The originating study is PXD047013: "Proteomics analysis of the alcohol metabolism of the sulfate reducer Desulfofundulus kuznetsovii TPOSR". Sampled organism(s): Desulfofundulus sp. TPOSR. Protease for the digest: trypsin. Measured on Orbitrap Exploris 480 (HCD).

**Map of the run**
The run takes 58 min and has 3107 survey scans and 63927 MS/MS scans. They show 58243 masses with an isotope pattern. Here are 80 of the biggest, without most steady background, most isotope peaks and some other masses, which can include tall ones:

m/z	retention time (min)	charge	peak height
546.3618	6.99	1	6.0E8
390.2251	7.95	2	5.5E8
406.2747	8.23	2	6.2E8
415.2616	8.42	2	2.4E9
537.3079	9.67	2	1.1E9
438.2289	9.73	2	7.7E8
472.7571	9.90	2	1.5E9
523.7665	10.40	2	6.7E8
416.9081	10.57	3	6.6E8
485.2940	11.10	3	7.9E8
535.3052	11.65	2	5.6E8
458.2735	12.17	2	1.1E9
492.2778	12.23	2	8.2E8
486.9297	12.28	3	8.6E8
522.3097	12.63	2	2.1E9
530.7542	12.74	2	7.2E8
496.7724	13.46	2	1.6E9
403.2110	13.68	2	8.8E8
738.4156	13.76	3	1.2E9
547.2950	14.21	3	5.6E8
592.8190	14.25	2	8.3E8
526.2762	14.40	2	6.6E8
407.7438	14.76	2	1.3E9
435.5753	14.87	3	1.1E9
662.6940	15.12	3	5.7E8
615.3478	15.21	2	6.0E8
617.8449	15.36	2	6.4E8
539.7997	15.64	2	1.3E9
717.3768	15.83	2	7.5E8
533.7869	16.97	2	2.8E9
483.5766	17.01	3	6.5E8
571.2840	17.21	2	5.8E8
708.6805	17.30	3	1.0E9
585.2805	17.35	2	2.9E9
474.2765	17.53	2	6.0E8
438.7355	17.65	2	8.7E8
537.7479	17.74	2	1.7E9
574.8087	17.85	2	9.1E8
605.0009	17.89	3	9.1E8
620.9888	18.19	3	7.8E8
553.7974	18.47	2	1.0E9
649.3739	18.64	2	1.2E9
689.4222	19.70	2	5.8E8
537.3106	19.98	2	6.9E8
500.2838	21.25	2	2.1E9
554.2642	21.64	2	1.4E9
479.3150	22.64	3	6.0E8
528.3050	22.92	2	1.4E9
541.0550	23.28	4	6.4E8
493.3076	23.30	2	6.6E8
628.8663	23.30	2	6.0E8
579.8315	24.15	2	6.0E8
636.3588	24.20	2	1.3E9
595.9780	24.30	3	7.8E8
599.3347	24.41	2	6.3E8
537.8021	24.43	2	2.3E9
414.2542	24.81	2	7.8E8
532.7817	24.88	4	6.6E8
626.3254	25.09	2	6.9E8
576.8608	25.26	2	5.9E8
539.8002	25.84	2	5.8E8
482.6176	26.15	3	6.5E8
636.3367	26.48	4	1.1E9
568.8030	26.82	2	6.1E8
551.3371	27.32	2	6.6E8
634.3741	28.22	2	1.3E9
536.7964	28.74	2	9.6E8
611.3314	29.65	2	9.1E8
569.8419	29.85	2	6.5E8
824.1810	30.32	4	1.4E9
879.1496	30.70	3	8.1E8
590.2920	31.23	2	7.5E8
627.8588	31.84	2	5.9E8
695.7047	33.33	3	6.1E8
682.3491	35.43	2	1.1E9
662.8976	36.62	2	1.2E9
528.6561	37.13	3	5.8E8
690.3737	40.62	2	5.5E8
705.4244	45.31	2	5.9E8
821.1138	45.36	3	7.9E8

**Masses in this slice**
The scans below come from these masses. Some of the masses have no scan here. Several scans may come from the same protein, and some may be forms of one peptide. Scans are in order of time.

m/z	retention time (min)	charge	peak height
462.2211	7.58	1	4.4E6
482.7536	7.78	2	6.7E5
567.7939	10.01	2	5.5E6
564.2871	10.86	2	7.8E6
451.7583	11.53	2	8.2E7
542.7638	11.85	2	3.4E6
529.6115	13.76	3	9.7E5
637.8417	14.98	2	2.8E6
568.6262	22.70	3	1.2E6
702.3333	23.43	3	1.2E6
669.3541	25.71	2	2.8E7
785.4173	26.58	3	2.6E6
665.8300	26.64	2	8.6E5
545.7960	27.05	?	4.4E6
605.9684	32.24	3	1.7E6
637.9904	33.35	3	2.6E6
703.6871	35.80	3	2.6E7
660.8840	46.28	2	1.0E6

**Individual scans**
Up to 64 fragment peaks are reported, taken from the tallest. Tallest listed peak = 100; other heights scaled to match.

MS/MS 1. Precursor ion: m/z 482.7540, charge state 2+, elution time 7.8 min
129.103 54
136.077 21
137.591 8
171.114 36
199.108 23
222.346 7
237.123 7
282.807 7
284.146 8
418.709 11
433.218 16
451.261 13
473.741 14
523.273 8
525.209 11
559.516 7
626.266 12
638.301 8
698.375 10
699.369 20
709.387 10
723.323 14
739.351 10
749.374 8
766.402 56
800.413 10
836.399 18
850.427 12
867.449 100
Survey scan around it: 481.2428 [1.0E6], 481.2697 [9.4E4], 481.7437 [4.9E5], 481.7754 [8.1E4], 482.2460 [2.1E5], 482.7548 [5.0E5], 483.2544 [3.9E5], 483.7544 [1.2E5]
Leading candidate: no peptide assigned

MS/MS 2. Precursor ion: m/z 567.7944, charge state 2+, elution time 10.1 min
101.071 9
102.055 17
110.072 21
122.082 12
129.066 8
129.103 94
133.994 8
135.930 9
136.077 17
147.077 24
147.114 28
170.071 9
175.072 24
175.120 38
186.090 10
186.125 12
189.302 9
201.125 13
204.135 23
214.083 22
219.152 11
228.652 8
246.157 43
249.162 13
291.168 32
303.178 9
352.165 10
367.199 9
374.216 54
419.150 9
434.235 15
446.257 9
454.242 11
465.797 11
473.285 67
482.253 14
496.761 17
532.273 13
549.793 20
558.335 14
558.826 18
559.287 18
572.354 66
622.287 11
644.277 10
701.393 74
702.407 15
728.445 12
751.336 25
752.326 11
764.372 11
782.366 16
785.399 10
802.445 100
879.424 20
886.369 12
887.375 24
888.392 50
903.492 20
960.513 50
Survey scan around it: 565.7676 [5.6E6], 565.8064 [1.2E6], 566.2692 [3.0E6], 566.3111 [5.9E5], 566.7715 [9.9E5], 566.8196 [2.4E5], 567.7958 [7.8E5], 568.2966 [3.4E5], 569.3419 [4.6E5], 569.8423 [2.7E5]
Leading candidate: SSGTTEVVAQR (prob. 0.99)
Fragment assignments: 101.07 (imm Q); 102.06 (imm E); 147.08 (a2); 175.07 (b2); 175.12 (y1); 214.08 (b3-18); 303.18 (y2); 374.22 (y3); 473.29 (y4); 572.35 (y5); 701.39 (y6); 802.45 (y7); 903.49 (y8); 960.51 (y9)

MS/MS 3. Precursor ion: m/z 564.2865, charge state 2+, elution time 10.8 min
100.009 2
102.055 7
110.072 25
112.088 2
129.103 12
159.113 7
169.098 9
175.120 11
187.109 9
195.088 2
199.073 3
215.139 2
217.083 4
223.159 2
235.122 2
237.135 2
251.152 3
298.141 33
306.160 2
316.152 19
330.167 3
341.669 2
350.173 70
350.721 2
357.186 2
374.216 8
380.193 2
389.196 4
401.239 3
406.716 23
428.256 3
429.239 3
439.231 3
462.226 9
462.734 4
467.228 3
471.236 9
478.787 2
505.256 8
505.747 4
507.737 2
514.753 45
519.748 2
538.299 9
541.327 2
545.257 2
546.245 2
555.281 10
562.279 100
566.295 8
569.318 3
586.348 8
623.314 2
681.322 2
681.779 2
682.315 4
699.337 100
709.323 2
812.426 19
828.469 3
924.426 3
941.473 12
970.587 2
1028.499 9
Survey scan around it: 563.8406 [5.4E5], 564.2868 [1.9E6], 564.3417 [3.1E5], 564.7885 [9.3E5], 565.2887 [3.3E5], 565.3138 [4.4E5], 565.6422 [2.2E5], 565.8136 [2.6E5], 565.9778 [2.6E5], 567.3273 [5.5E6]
Leading candidate: VSEIHGMAQR (prob. 0.99)
Fragment assignments: 102.06 (imm E); 110.07 (imm H); 112.09 (imm R-17); 159.11 (a2); 169.10 (b2-18); 175.12 (y1); 187.11 (b2); 195.09 (int(HG)); 199.07 (int(SE-18)); 217.08 (int(SE)); 251.15 (int(IH)); 298.14 (b3-18); 316.15 (b3); 330.17 (int(SEI)); 350.17 (y6(2+)); 357.19 (y3-17); 374.22 (y3); 380.19 (int(EIH)); 401.24 (a4); 406.72 (y7(2+)); 429.24 (b4); 462.23 (y8-18(2+)); 467.23 (int(SEIH)); 471.24 (y8(2+)); 505.26 (y4); 505.75 (y9-18(2+)); 514.75 (y9(2+)); 538.30 (a5); 545.26 (y5-17); 555.28 (p-18(2+)); 562.28 (y5); 566.30 (b5); 623.31 (b6); 682.32 (y6-17); 699.34 (y6); 812.43 (y7); 941.47 (y8); 1028.50 (y9)

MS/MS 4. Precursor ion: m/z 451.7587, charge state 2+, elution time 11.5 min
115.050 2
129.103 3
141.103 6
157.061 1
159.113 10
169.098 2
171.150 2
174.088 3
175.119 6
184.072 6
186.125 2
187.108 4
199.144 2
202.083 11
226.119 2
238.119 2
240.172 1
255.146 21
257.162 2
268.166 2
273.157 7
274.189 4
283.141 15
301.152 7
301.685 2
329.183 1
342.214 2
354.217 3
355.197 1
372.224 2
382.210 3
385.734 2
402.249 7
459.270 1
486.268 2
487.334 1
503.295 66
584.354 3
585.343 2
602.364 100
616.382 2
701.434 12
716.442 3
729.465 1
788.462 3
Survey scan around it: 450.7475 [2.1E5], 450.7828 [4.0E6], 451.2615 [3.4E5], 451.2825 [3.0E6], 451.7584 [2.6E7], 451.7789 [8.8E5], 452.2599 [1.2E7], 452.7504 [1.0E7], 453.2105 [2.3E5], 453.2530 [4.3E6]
Leading candidate: GGSVVTQVR (prob. 0.99)
Fragment assignments: 115.05 (b2); 159.11 (int(SV-28)); 169.10 (int(SV-18)); 171.15 (int(VV-28)); 174.09 (a3); 175.12 (y1); 184.07 (b3-18); 187.11 (int(SV)); 199.14 (int(VV)); 202.08 (b3); 257.16 (y2-17); 273.16 (a4); 274.19 (y2); 283.14 (b4-18); 301.15 (b4); 301.69 (y5(2+)); 329.18 (int(VTQ)); 342.21 (y6-18(2+)); 382.21 (b5-18); 385.73 (y7-18(2+)); 402.25 (y3); 486.27 (y4-17); 503.30 (y4); 584.35 (y5-18); 585.34 (y5-17); 602.36 (y5); 701.43 (y6); 788.46 (y7)

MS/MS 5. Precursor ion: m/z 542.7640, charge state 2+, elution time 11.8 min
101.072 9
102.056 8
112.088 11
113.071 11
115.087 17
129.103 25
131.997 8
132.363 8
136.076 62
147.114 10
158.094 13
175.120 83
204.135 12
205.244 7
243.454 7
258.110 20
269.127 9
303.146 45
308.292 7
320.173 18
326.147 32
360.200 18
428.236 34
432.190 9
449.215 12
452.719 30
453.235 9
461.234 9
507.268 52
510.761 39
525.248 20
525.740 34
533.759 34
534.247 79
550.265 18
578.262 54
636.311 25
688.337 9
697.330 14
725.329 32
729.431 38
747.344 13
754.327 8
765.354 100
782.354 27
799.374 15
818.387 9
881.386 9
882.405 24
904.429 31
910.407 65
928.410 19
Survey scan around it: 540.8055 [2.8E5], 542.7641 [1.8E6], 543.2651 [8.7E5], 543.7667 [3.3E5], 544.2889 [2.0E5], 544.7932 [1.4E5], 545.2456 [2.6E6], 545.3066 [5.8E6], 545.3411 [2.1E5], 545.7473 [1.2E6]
Leading candidate: YREEFGQR (prob. 0.99)
Fragment assignments: 101.07 (imm Q); 102.06 (imm E); 112.09 (imm R-17); 136.08 (imm Y); 158.09 (y1-17); 175.12 (y1); 303.15 (b2-17); 320.17 (b2); 360.20 (y3); 432.19 (b3-17); 449.22 (b3); 452.72 (y7-17(2+)); 461.23 (y7(2+)); 507.27 (y4); 533.76 (p-18(2+)); 534.25 (p-17(2+)); 550.27 (a4); 578.26 (b4); 636.31 (y5); 697.33 (a5); 725.33 (b5); 747.34 (y6-18); 765.35 (y6); 782.35 (b6); 904.43 (y7-17); 910.41 (b7)

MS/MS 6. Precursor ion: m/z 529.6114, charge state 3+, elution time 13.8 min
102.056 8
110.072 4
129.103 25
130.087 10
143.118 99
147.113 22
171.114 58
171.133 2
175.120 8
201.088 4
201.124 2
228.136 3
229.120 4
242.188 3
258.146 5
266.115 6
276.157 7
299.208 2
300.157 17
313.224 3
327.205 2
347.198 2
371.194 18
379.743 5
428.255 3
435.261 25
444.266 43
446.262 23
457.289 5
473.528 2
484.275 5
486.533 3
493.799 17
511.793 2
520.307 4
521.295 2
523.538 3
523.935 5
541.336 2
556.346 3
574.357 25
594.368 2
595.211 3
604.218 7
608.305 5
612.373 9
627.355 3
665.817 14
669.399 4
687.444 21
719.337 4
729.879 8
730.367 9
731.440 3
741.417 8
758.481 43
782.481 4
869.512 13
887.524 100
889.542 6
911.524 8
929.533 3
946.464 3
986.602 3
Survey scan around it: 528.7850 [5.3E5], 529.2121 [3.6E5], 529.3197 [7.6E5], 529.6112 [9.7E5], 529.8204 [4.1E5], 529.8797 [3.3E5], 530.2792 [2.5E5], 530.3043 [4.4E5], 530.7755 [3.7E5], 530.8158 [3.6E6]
Leading candidate: none found

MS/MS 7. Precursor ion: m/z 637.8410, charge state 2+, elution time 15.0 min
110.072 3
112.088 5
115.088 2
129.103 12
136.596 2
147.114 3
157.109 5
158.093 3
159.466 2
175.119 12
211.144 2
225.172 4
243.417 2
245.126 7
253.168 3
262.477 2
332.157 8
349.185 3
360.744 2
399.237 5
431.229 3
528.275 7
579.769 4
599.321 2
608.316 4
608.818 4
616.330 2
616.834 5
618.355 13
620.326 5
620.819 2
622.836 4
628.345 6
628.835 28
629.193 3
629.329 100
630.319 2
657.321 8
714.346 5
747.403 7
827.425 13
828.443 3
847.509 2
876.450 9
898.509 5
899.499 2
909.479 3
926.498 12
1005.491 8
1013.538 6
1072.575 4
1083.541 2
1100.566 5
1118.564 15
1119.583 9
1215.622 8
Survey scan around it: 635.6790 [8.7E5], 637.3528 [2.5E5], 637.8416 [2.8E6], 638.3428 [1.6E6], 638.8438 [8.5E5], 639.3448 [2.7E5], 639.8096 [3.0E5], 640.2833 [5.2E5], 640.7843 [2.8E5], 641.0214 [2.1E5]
Leading candidate: RLEEEGLVSSR (prob. 0.99)
Fragment assignments: 112.09 (imm R-17); 157.11 (y1-18); 158.09 (y1-17); 175.12 (y1); 245.13 (y2-17); 253.17 (b2-17); 332.16 (y3-17); 349.19 (y3); 399.24 (b3); 431.23 (y4-17); 528.28 (b4); 618.36 (y6); 628.84 (p-18(2+)); 629.33 (p-17(2+)); 657.32 (b5); 714.35 (b6); 747.40 (y7); 827.43 (b7); 876.45 (y8); 898.51 (a8); 909.48 (b8-17); 926.50 (b8); 1005.49 (y9); 1013.54 (b9); 1072.58 (a10); 1083.54 (b10-17); 1100.57 (b10); 1118.56 (y10)

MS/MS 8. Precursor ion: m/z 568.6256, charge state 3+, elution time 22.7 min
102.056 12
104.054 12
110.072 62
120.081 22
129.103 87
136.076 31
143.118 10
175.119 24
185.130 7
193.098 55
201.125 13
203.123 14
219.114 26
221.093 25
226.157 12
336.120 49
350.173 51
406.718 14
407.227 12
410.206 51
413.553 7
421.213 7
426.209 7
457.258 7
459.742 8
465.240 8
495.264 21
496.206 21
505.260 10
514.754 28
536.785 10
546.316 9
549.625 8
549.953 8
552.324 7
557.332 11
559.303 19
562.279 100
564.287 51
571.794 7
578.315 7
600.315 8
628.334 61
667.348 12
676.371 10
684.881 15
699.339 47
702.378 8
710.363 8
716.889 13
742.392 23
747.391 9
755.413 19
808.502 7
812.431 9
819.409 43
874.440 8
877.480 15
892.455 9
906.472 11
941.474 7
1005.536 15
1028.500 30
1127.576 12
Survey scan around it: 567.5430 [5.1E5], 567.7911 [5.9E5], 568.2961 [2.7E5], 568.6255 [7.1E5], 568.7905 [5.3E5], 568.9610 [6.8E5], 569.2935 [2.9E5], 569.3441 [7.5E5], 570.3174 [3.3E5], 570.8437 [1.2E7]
Against scan 3, the neutral mass is about 576.30 Da heavier. Shared peaks include that scan's y5, y6, y6(2+), y7, y7(2+), y8, y9 and y9(2+). Shifted by that mass: scan 3's b3 to 892.46 (b8 here), b4 to 1005.54 (b9 here).
Leading candidate: GYDIKVSEIHGMAQR (prob. 0.99)
Fragment assignments: 102.06 (imm E); 104.05 (imm M); 110.07 (imm H); 136.08 (imm Y); 175.12 (y1); 193.10 (a2); 221.09 (b2); 336.12 (b3); 350.17 (y6(2+)); 406.72 (y7(2+)); 495.26 (y13(3+)); 505.26 (y4); 514.75 (y9(2+)); 562.28 (y5); 564.29 (y10(2+)); 571.79 (b10(2+)); 600.32 (b11(2+)); 628.33 (y11(2+)); 676.37 (b6); 684.88 (y12(2+)); 699.34 (y6); 742.39 (y13(2+)); 812.43 (y7); 874.44 (b8-18); 892.46 (b8); 941.47 (y8); 1005.54 (b9); 1028.50 (y9); 1127.58 (y10)

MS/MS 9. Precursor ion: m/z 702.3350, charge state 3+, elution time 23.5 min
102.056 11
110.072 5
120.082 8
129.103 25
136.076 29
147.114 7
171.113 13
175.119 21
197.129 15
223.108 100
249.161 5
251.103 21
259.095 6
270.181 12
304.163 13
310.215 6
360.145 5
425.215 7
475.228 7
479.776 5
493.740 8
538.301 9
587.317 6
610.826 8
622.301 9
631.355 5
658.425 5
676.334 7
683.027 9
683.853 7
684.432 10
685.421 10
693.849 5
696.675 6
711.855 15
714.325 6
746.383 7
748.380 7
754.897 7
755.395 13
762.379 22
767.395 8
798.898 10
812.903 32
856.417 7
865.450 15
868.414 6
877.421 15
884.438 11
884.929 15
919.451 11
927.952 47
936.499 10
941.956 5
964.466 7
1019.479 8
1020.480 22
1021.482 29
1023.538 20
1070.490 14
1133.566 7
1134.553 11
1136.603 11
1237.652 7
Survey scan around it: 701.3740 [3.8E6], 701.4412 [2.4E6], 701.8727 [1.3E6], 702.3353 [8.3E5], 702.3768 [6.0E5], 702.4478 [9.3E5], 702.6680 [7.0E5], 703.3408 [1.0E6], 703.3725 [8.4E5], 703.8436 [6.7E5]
Leading candidate: SYSGNTEETLSAYAQAREK (prob. 0.99)
Fragment assignments: 102.06 (imm E); 129.10 (y1-18); 136.08 (imm Y); 147.11 (y1); 223.11 (a2); 251.10 (b2); 610.83 (y11-17(2+)); 631.36 (y5); 683.85 (y12(2+)); 748.38 (y13(2+)); 798.90 (y14(2+)); 865.45 (y7); 884.44 (y16(2+)); 919.45 (y8-17); 927.95 (y17(2+)); 936.50 (y8); 1023.54 (y9); 1136.60 (y10); 1237.65 (y11)

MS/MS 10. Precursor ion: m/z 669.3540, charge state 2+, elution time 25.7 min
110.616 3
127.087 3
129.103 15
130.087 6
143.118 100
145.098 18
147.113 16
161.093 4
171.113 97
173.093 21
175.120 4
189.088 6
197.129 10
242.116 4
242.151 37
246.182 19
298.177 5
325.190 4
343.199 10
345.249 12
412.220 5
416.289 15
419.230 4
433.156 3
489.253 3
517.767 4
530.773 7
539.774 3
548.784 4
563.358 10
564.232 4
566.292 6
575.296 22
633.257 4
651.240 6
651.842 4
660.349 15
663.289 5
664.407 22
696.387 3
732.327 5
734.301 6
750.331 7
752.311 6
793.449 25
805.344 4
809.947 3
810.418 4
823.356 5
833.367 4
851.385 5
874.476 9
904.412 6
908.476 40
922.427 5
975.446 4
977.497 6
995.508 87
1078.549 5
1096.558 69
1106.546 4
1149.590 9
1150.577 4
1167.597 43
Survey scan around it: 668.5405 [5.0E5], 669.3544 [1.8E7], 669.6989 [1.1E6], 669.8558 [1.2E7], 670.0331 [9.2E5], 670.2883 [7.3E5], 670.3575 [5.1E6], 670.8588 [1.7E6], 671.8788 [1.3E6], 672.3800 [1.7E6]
Leading candidate: GLATSDETFAVVK (prob. 0.99)
Fragment assignments: 129.10 (y1-18); 130.09 (y1-17); 143.12 (a2); 145.10 (int(AT-28)); 147.11 (y1); 161.09 (int(TS-28)); 171.11 (b2); 173.09 (int(AT)); 189.09 (int(TS)); 242.15 (b3); 246.18 (y2); 325.19 (b4-18); 343.20 (b4); 345.25 (y3); 412.22 (b5-18); 416.29 (y4); 419.23 (int(TFAV)); 433.16 (int(TSDE)); 489.25 (y9-18(2+)); 539.77 (y10-18(2+)); 548.78 (y10(2+)); 563.36 (y5); 575.30 (y11-18(2+)); 660.35 (p-18(2+)); 664.41 (y6); 793.45 (y7); 904.41 (b9-18); 908.48 (y8); 922.43 (b9); 975.45 (b10-18); 977.50 (y9-18); 995.51 (y9); 1078.55 (y10-18); 1096.56 (y10); 1149.59 (y11-18); 1150.58 (y11-17); 1167.60 (y11)

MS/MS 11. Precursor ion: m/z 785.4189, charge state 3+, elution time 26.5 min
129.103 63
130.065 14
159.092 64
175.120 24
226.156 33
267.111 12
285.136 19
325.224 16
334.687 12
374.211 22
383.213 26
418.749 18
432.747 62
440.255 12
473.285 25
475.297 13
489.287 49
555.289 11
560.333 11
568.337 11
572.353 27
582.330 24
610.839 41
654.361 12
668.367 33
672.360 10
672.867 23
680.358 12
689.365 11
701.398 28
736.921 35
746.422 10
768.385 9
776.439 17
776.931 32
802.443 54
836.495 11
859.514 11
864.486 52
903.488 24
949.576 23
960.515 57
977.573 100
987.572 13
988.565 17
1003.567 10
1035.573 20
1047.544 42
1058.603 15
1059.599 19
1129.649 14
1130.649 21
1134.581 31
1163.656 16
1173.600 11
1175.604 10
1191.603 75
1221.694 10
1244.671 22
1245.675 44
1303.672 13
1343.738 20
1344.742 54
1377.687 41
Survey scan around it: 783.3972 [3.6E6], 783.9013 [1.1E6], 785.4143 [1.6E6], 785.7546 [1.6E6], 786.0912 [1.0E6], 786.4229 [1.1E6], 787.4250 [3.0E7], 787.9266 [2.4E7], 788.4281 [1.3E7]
Against scan 2, the neutral mass is about 1219.66 Da heavier. Shared peaks include scan 2's y1, y3, y4, y5, y6, y7, y8 and y9.
Leading candidate: FHNRIPVIWGSSGTTEVVAQR (prob. 0.99)
Fragment assignments: 159.09 (imm W); 175.12 (y1); 285.14 (b2); 334.69 (b5(2+)); 374.21 (y3); 383.21 (b6(2+)); 432.75 (b7(2+)); 473.29 (y4); 489.29 (b8(2+)); 555.29 (b4); 572.35 (y5); 582.33 (b9(2+)); 610.84 (b10(2+)); 654.36 (b11(2+)); 668.37 (b5); 689.37 (b12-17(2+)); 701.40 (y6); 768.39 (b14-17(2+)); 802.44 (y7); 836.50 (a7); 864.49 (b7); 903.49 (y8); 949.58 (a8); 960.52 (y9); 977.57 (b8); 1035.57 (y19(2+)); 1047.54 (y10); 1134.58 (y11); 1163.66 (b9); 1173.60 (y12-18); 1191.60 (y12); 1377.69 (y13)

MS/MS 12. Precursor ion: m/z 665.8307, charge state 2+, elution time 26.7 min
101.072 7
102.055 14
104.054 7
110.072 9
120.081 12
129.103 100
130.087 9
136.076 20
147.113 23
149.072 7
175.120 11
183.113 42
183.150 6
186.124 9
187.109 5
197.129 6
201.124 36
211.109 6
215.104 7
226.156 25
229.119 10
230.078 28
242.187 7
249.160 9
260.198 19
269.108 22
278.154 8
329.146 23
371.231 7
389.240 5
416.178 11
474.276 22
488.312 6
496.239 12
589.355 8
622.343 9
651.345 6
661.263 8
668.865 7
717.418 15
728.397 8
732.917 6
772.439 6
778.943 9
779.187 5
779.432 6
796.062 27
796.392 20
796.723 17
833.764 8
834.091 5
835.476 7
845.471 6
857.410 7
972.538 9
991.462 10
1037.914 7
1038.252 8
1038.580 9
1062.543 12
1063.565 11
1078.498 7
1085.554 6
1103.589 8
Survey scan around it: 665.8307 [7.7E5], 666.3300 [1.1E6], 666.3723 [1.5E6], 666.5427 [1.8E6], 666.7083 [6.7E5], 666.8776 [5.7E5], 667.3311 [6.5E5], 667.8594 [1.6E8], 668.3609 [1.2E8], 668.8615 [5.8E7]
Leading candidate: MHFMNPVPVMK (prob. 0.99)
Fragment assignments: 104.05 (imm M); 110.07 (imm H); 120.08 (imm F); 129.10 (y1-18); 130.09 (y1-17); 147.11 (y1); 269.11 (b2); 278.15 (y2); 416.18 (b3); 474.28 (y4); 661.26 (b5); 1062.54 (y9)

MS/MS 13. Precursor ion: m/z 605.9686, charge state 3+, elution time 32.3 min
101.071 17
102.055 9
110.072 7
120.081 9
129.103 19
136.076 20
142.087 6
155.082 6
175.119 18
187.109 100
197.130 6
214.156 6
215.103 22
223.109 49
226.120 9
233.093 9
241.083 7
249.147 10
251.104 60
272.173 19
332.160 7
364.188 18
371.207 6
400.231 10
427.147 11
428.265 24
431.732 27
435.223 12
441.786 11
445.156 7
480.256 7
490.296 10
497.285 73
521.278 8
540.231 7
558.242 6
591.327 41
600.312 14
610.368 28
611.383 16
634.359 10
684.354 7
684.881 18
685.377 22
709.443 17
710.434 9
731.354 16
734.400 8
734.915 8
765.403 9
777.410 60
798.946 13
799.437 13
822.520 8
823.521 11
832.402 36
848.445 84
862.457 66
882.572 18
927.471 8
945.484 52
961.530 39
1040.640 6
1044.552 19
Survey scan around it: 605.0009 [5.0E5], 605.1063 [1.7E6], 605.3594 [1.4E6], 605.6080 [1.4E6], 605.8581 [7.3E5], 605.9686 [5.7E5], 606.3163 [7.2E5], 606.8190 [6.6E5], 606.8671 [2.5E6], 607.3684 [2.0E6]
Leading candidate: DVEEADLVLTMTQSHK (prob. 0.90)
Fragment assignments: 101.07 (imm Q); 102.06 (imm E); 110.07 (imm H); 129.10 (y1-18); 187.11 (a2); 215.10 (b2); 371.21 (y3); 445.16 (int(EEAD)); 600.31 (y5); 731.35 (y6); 832.40 (y7); 927.47 (y8-18); 945.48 (y8); 1044.55 (y9)
Probably mixed in: SYIAWYGVPR, charge 2, m/z 606.32; its peaks: 175.12 (y1); 251.10 (b2); 272.17 (y2); 364.19 (b3); 428.27 (y4); 435.22 (b4); 591.33 (y5); 777.41 (y6); 848.45 (y7); 961.53 (y8)

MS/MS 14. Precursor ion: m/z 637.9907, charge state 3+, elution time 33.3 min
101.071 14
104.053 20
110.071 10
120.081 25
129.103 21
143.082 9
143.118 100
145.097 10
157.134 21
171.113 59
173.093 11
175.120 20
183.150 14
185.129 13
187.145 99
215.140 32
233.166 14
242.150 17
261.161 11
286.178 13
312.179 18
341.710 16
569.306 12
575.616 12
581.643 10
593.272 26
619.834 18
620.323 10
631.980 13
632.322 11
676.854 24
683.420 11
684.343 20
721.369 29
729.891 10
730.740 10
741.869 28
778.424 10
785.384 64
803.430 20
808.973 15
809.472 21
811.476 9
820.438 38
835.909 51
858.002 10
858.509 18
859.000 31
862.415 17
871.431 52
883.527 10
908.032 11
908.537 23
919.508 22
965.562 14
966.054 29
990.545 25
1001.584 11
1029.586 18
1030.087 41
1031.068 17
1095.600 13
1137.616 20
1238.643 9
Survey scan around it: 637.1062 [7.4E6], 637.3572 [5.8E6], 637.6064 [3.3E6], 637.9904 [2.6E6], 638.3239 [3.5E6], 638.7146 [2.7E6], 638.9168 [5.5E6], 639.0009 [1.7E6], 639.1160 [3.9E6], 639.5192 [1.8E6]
Compared with scan 10, the neutral mass is about 574.26 Da heavier. Recurring here: scan 10's b2 and b3. Shifted by that mass: scan 10's y1 to 721.37 (y6 here), y2 to 820.44 (y7 here), y3 to 919.51 (y8 here), y4 to 990.55 (y9 here), y5 to 1137.62 (y10 here).
Leading candidate: GLATSDETFAVVKAMSER (prob. 0.99)
Fragment assignments: 104.05 (imm M); 120.08 (imm F); 143.12 (a2); 145.10 (int(AT-28)); 157.13 (int(LA-28)); 171.11 (b2); 173.09 (int(AT)); 175.12 (y1); 185.13 (int(LA)); 242.15 (b3); 286.18 (int(LAT)); 569.31 (y10(2+)); 593.27 (y5); 619.83 (y11(2+)); 631.98 (p-18(3+)); 632.32 (p-17(3+)); 721.37 (y6); 741.87 (y13(2+)); 785.38 (y14(2+)); 820.44 (y7); 835.91 (y15(2+)); 862.42 (y16-18(2+)); 871.43 (y16(2+)); 919.51 (y8); 990.55 (y9); 1137.62 (y10)

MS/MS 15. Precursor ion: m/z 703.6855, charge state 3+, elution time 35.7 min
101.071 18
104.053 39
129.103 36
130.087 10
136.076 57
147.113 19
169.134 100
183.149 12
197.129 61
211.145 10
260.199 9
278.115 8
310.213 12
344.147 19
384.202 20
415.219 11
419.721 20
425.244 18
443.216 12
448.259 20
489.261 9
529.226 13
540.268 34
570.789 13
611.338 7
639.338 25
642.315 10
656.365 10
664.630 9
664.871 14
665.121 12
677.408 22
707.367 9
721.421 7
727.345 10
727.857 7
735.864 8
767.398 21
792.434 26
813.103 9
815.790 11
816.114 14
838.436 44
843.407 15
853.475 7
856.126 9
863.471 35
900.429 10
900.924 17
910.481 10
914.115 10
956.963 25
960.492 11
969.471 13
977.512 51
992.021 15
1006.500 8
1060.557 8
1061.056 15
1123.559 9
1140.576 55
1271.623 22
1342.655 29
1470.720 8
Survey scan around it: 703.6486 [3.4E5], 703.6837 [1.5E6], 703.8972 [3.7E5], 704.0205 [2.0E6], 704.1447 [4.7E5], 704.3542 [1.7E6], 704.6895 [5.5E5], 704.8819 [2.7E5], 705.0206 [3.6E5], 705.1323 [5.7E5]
Leading candidate: unassigned

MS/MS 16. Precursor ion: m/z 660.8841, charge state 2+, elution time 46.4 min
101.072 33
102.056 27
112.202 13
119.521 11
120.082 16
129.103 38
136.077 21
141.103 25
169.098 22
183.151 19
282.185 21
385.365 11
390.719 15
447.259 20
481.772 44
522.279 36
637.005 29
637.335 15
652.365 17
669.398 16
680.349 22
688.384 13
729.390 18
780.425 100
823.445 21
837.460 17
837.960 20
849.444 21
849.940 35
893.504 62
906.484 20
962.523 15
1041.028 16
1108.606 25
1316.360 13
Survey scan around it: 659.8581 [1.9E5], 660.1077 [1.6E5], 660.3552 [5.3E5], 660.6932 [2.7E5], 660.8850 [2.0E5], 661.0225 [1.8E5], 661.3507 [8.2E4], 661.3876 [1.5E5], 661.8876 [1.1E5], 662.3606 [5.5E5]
Leading candidate: GEKIIQGYLATK (prob. 0.30)
Fragment assignments: 101.07 (imm Q); 102.06 (imm E); 129.10 (y1-18); 136.08 (imm Y); 390.72 (y7(2+)); 447.26 (y8(2+)); 652.37 (y6); 669.40 (b6); 780.43 (y7); 893.50 (y8)

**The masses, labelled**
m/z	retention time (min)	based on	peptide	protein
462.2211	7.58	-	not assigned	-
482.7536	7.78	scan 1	not assigned	-
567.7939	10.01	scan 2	SSGTTEVVAQR	Bifunctional phosphoglucose/phosphomannose isomerase (A0A1M6C3N7)
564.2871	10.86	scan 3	VSEIHGMAQR	Indolepyruvate ferredoxin oxidoreductase beta subunit (A0A1M6KAV8)
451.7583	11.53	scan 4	GGSVVTQVR	Indolepyruvate ferredoxin oxidoreductase beta subunit (A0A1M6KAV8)
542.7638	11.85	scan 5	YREEFGQR	Transcriptional regulator, PadR family (A0A1M6IQ05)
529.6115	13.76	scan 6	not assigned	-
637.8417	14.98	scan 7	RLEEEGLVSSR	a variant or close relative of Transcriptional regulator, PadR family (A0A1M6IQ05)
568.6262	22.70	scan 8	GYDIKVSEIHGMAQR	Indolepyruvate ferredoxin oxidoreductase beta subunit (A0A1M6KAV8)
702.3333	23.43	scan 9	SYSGNTEETLSAYAQAREK	Bifunctional phosphoglucose/phosphomannose isomerase (A0A1M6C3N7)
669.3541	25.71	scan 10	GLATSDETFAVVK	3-hydroxybutyryl-CoA dehydrogenase (A0A1M6KEN2)
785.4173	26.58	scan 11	FHNRIPVIWGSSGTTEVVAQR	Bifunctional phosphoglucose/phosphomannose isomerase (A0A1M6C3N7)
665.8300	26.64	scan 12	MHFMNPVPVMK	3-hydroxybutyryl-CoA dehydrogenase (A0A1M6KEN2)
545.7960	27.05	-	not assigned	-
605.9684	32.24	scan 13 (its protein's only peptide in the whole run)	DVEEADLVLTMTQSHK	Protein-tyrosine phosphatase (A0A1M6HMX2) (rests on one peptide)
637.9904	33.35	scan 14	GLATSDETFAVVKAMSER	3-hydroxybutyryl-CoA dehydrogenase (A0A1M6KEN2)
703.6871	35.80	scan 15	not assigned	-
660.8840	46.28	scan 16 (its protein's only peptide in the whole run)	GEKIIQGYLATK (only a guess)	Glycosyltransferase (A0A6N7INF6), if the peptide is right (rests on one peptide)

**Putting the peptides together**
- Scans 2, 9 and 11: 3 peptides of Bifunctional phosphoglucose/phosphomannose isomerase (SAMN02745219_00584, A0A1M6C3N7, Desulfofundulus thermosubterraneus). These scans cover residues 99-117 and 210-230 of its 353 residues.
- Scans 3, 4 and 8: 3 peptides of Indolepyruvate ferredoxin oxidoreductase beta subunit (SAMN02745219_02831, A0A1M6KAV8, Desulfofundulus thermosubterraneus). These scans cover residues 39-62 of its 197 residues.
- Scans 5 and 7: 2 peptides of Transcriptional regulator, PadR family (SAMN02745219_02394, A0A1M6IQ05, Desulfofundulus thermosubterraneus) or of its close relatives.
- Scans 10, 12 and 14: 3 peptides of 3-hydroxybutyryl-CoA dehydrogenase (SAMN02745219_02856, A0A1M6KEN2, Desulfofundulus thermosubterraneus). These scans cover residues 139-149 and 156-173 of its 284 residues.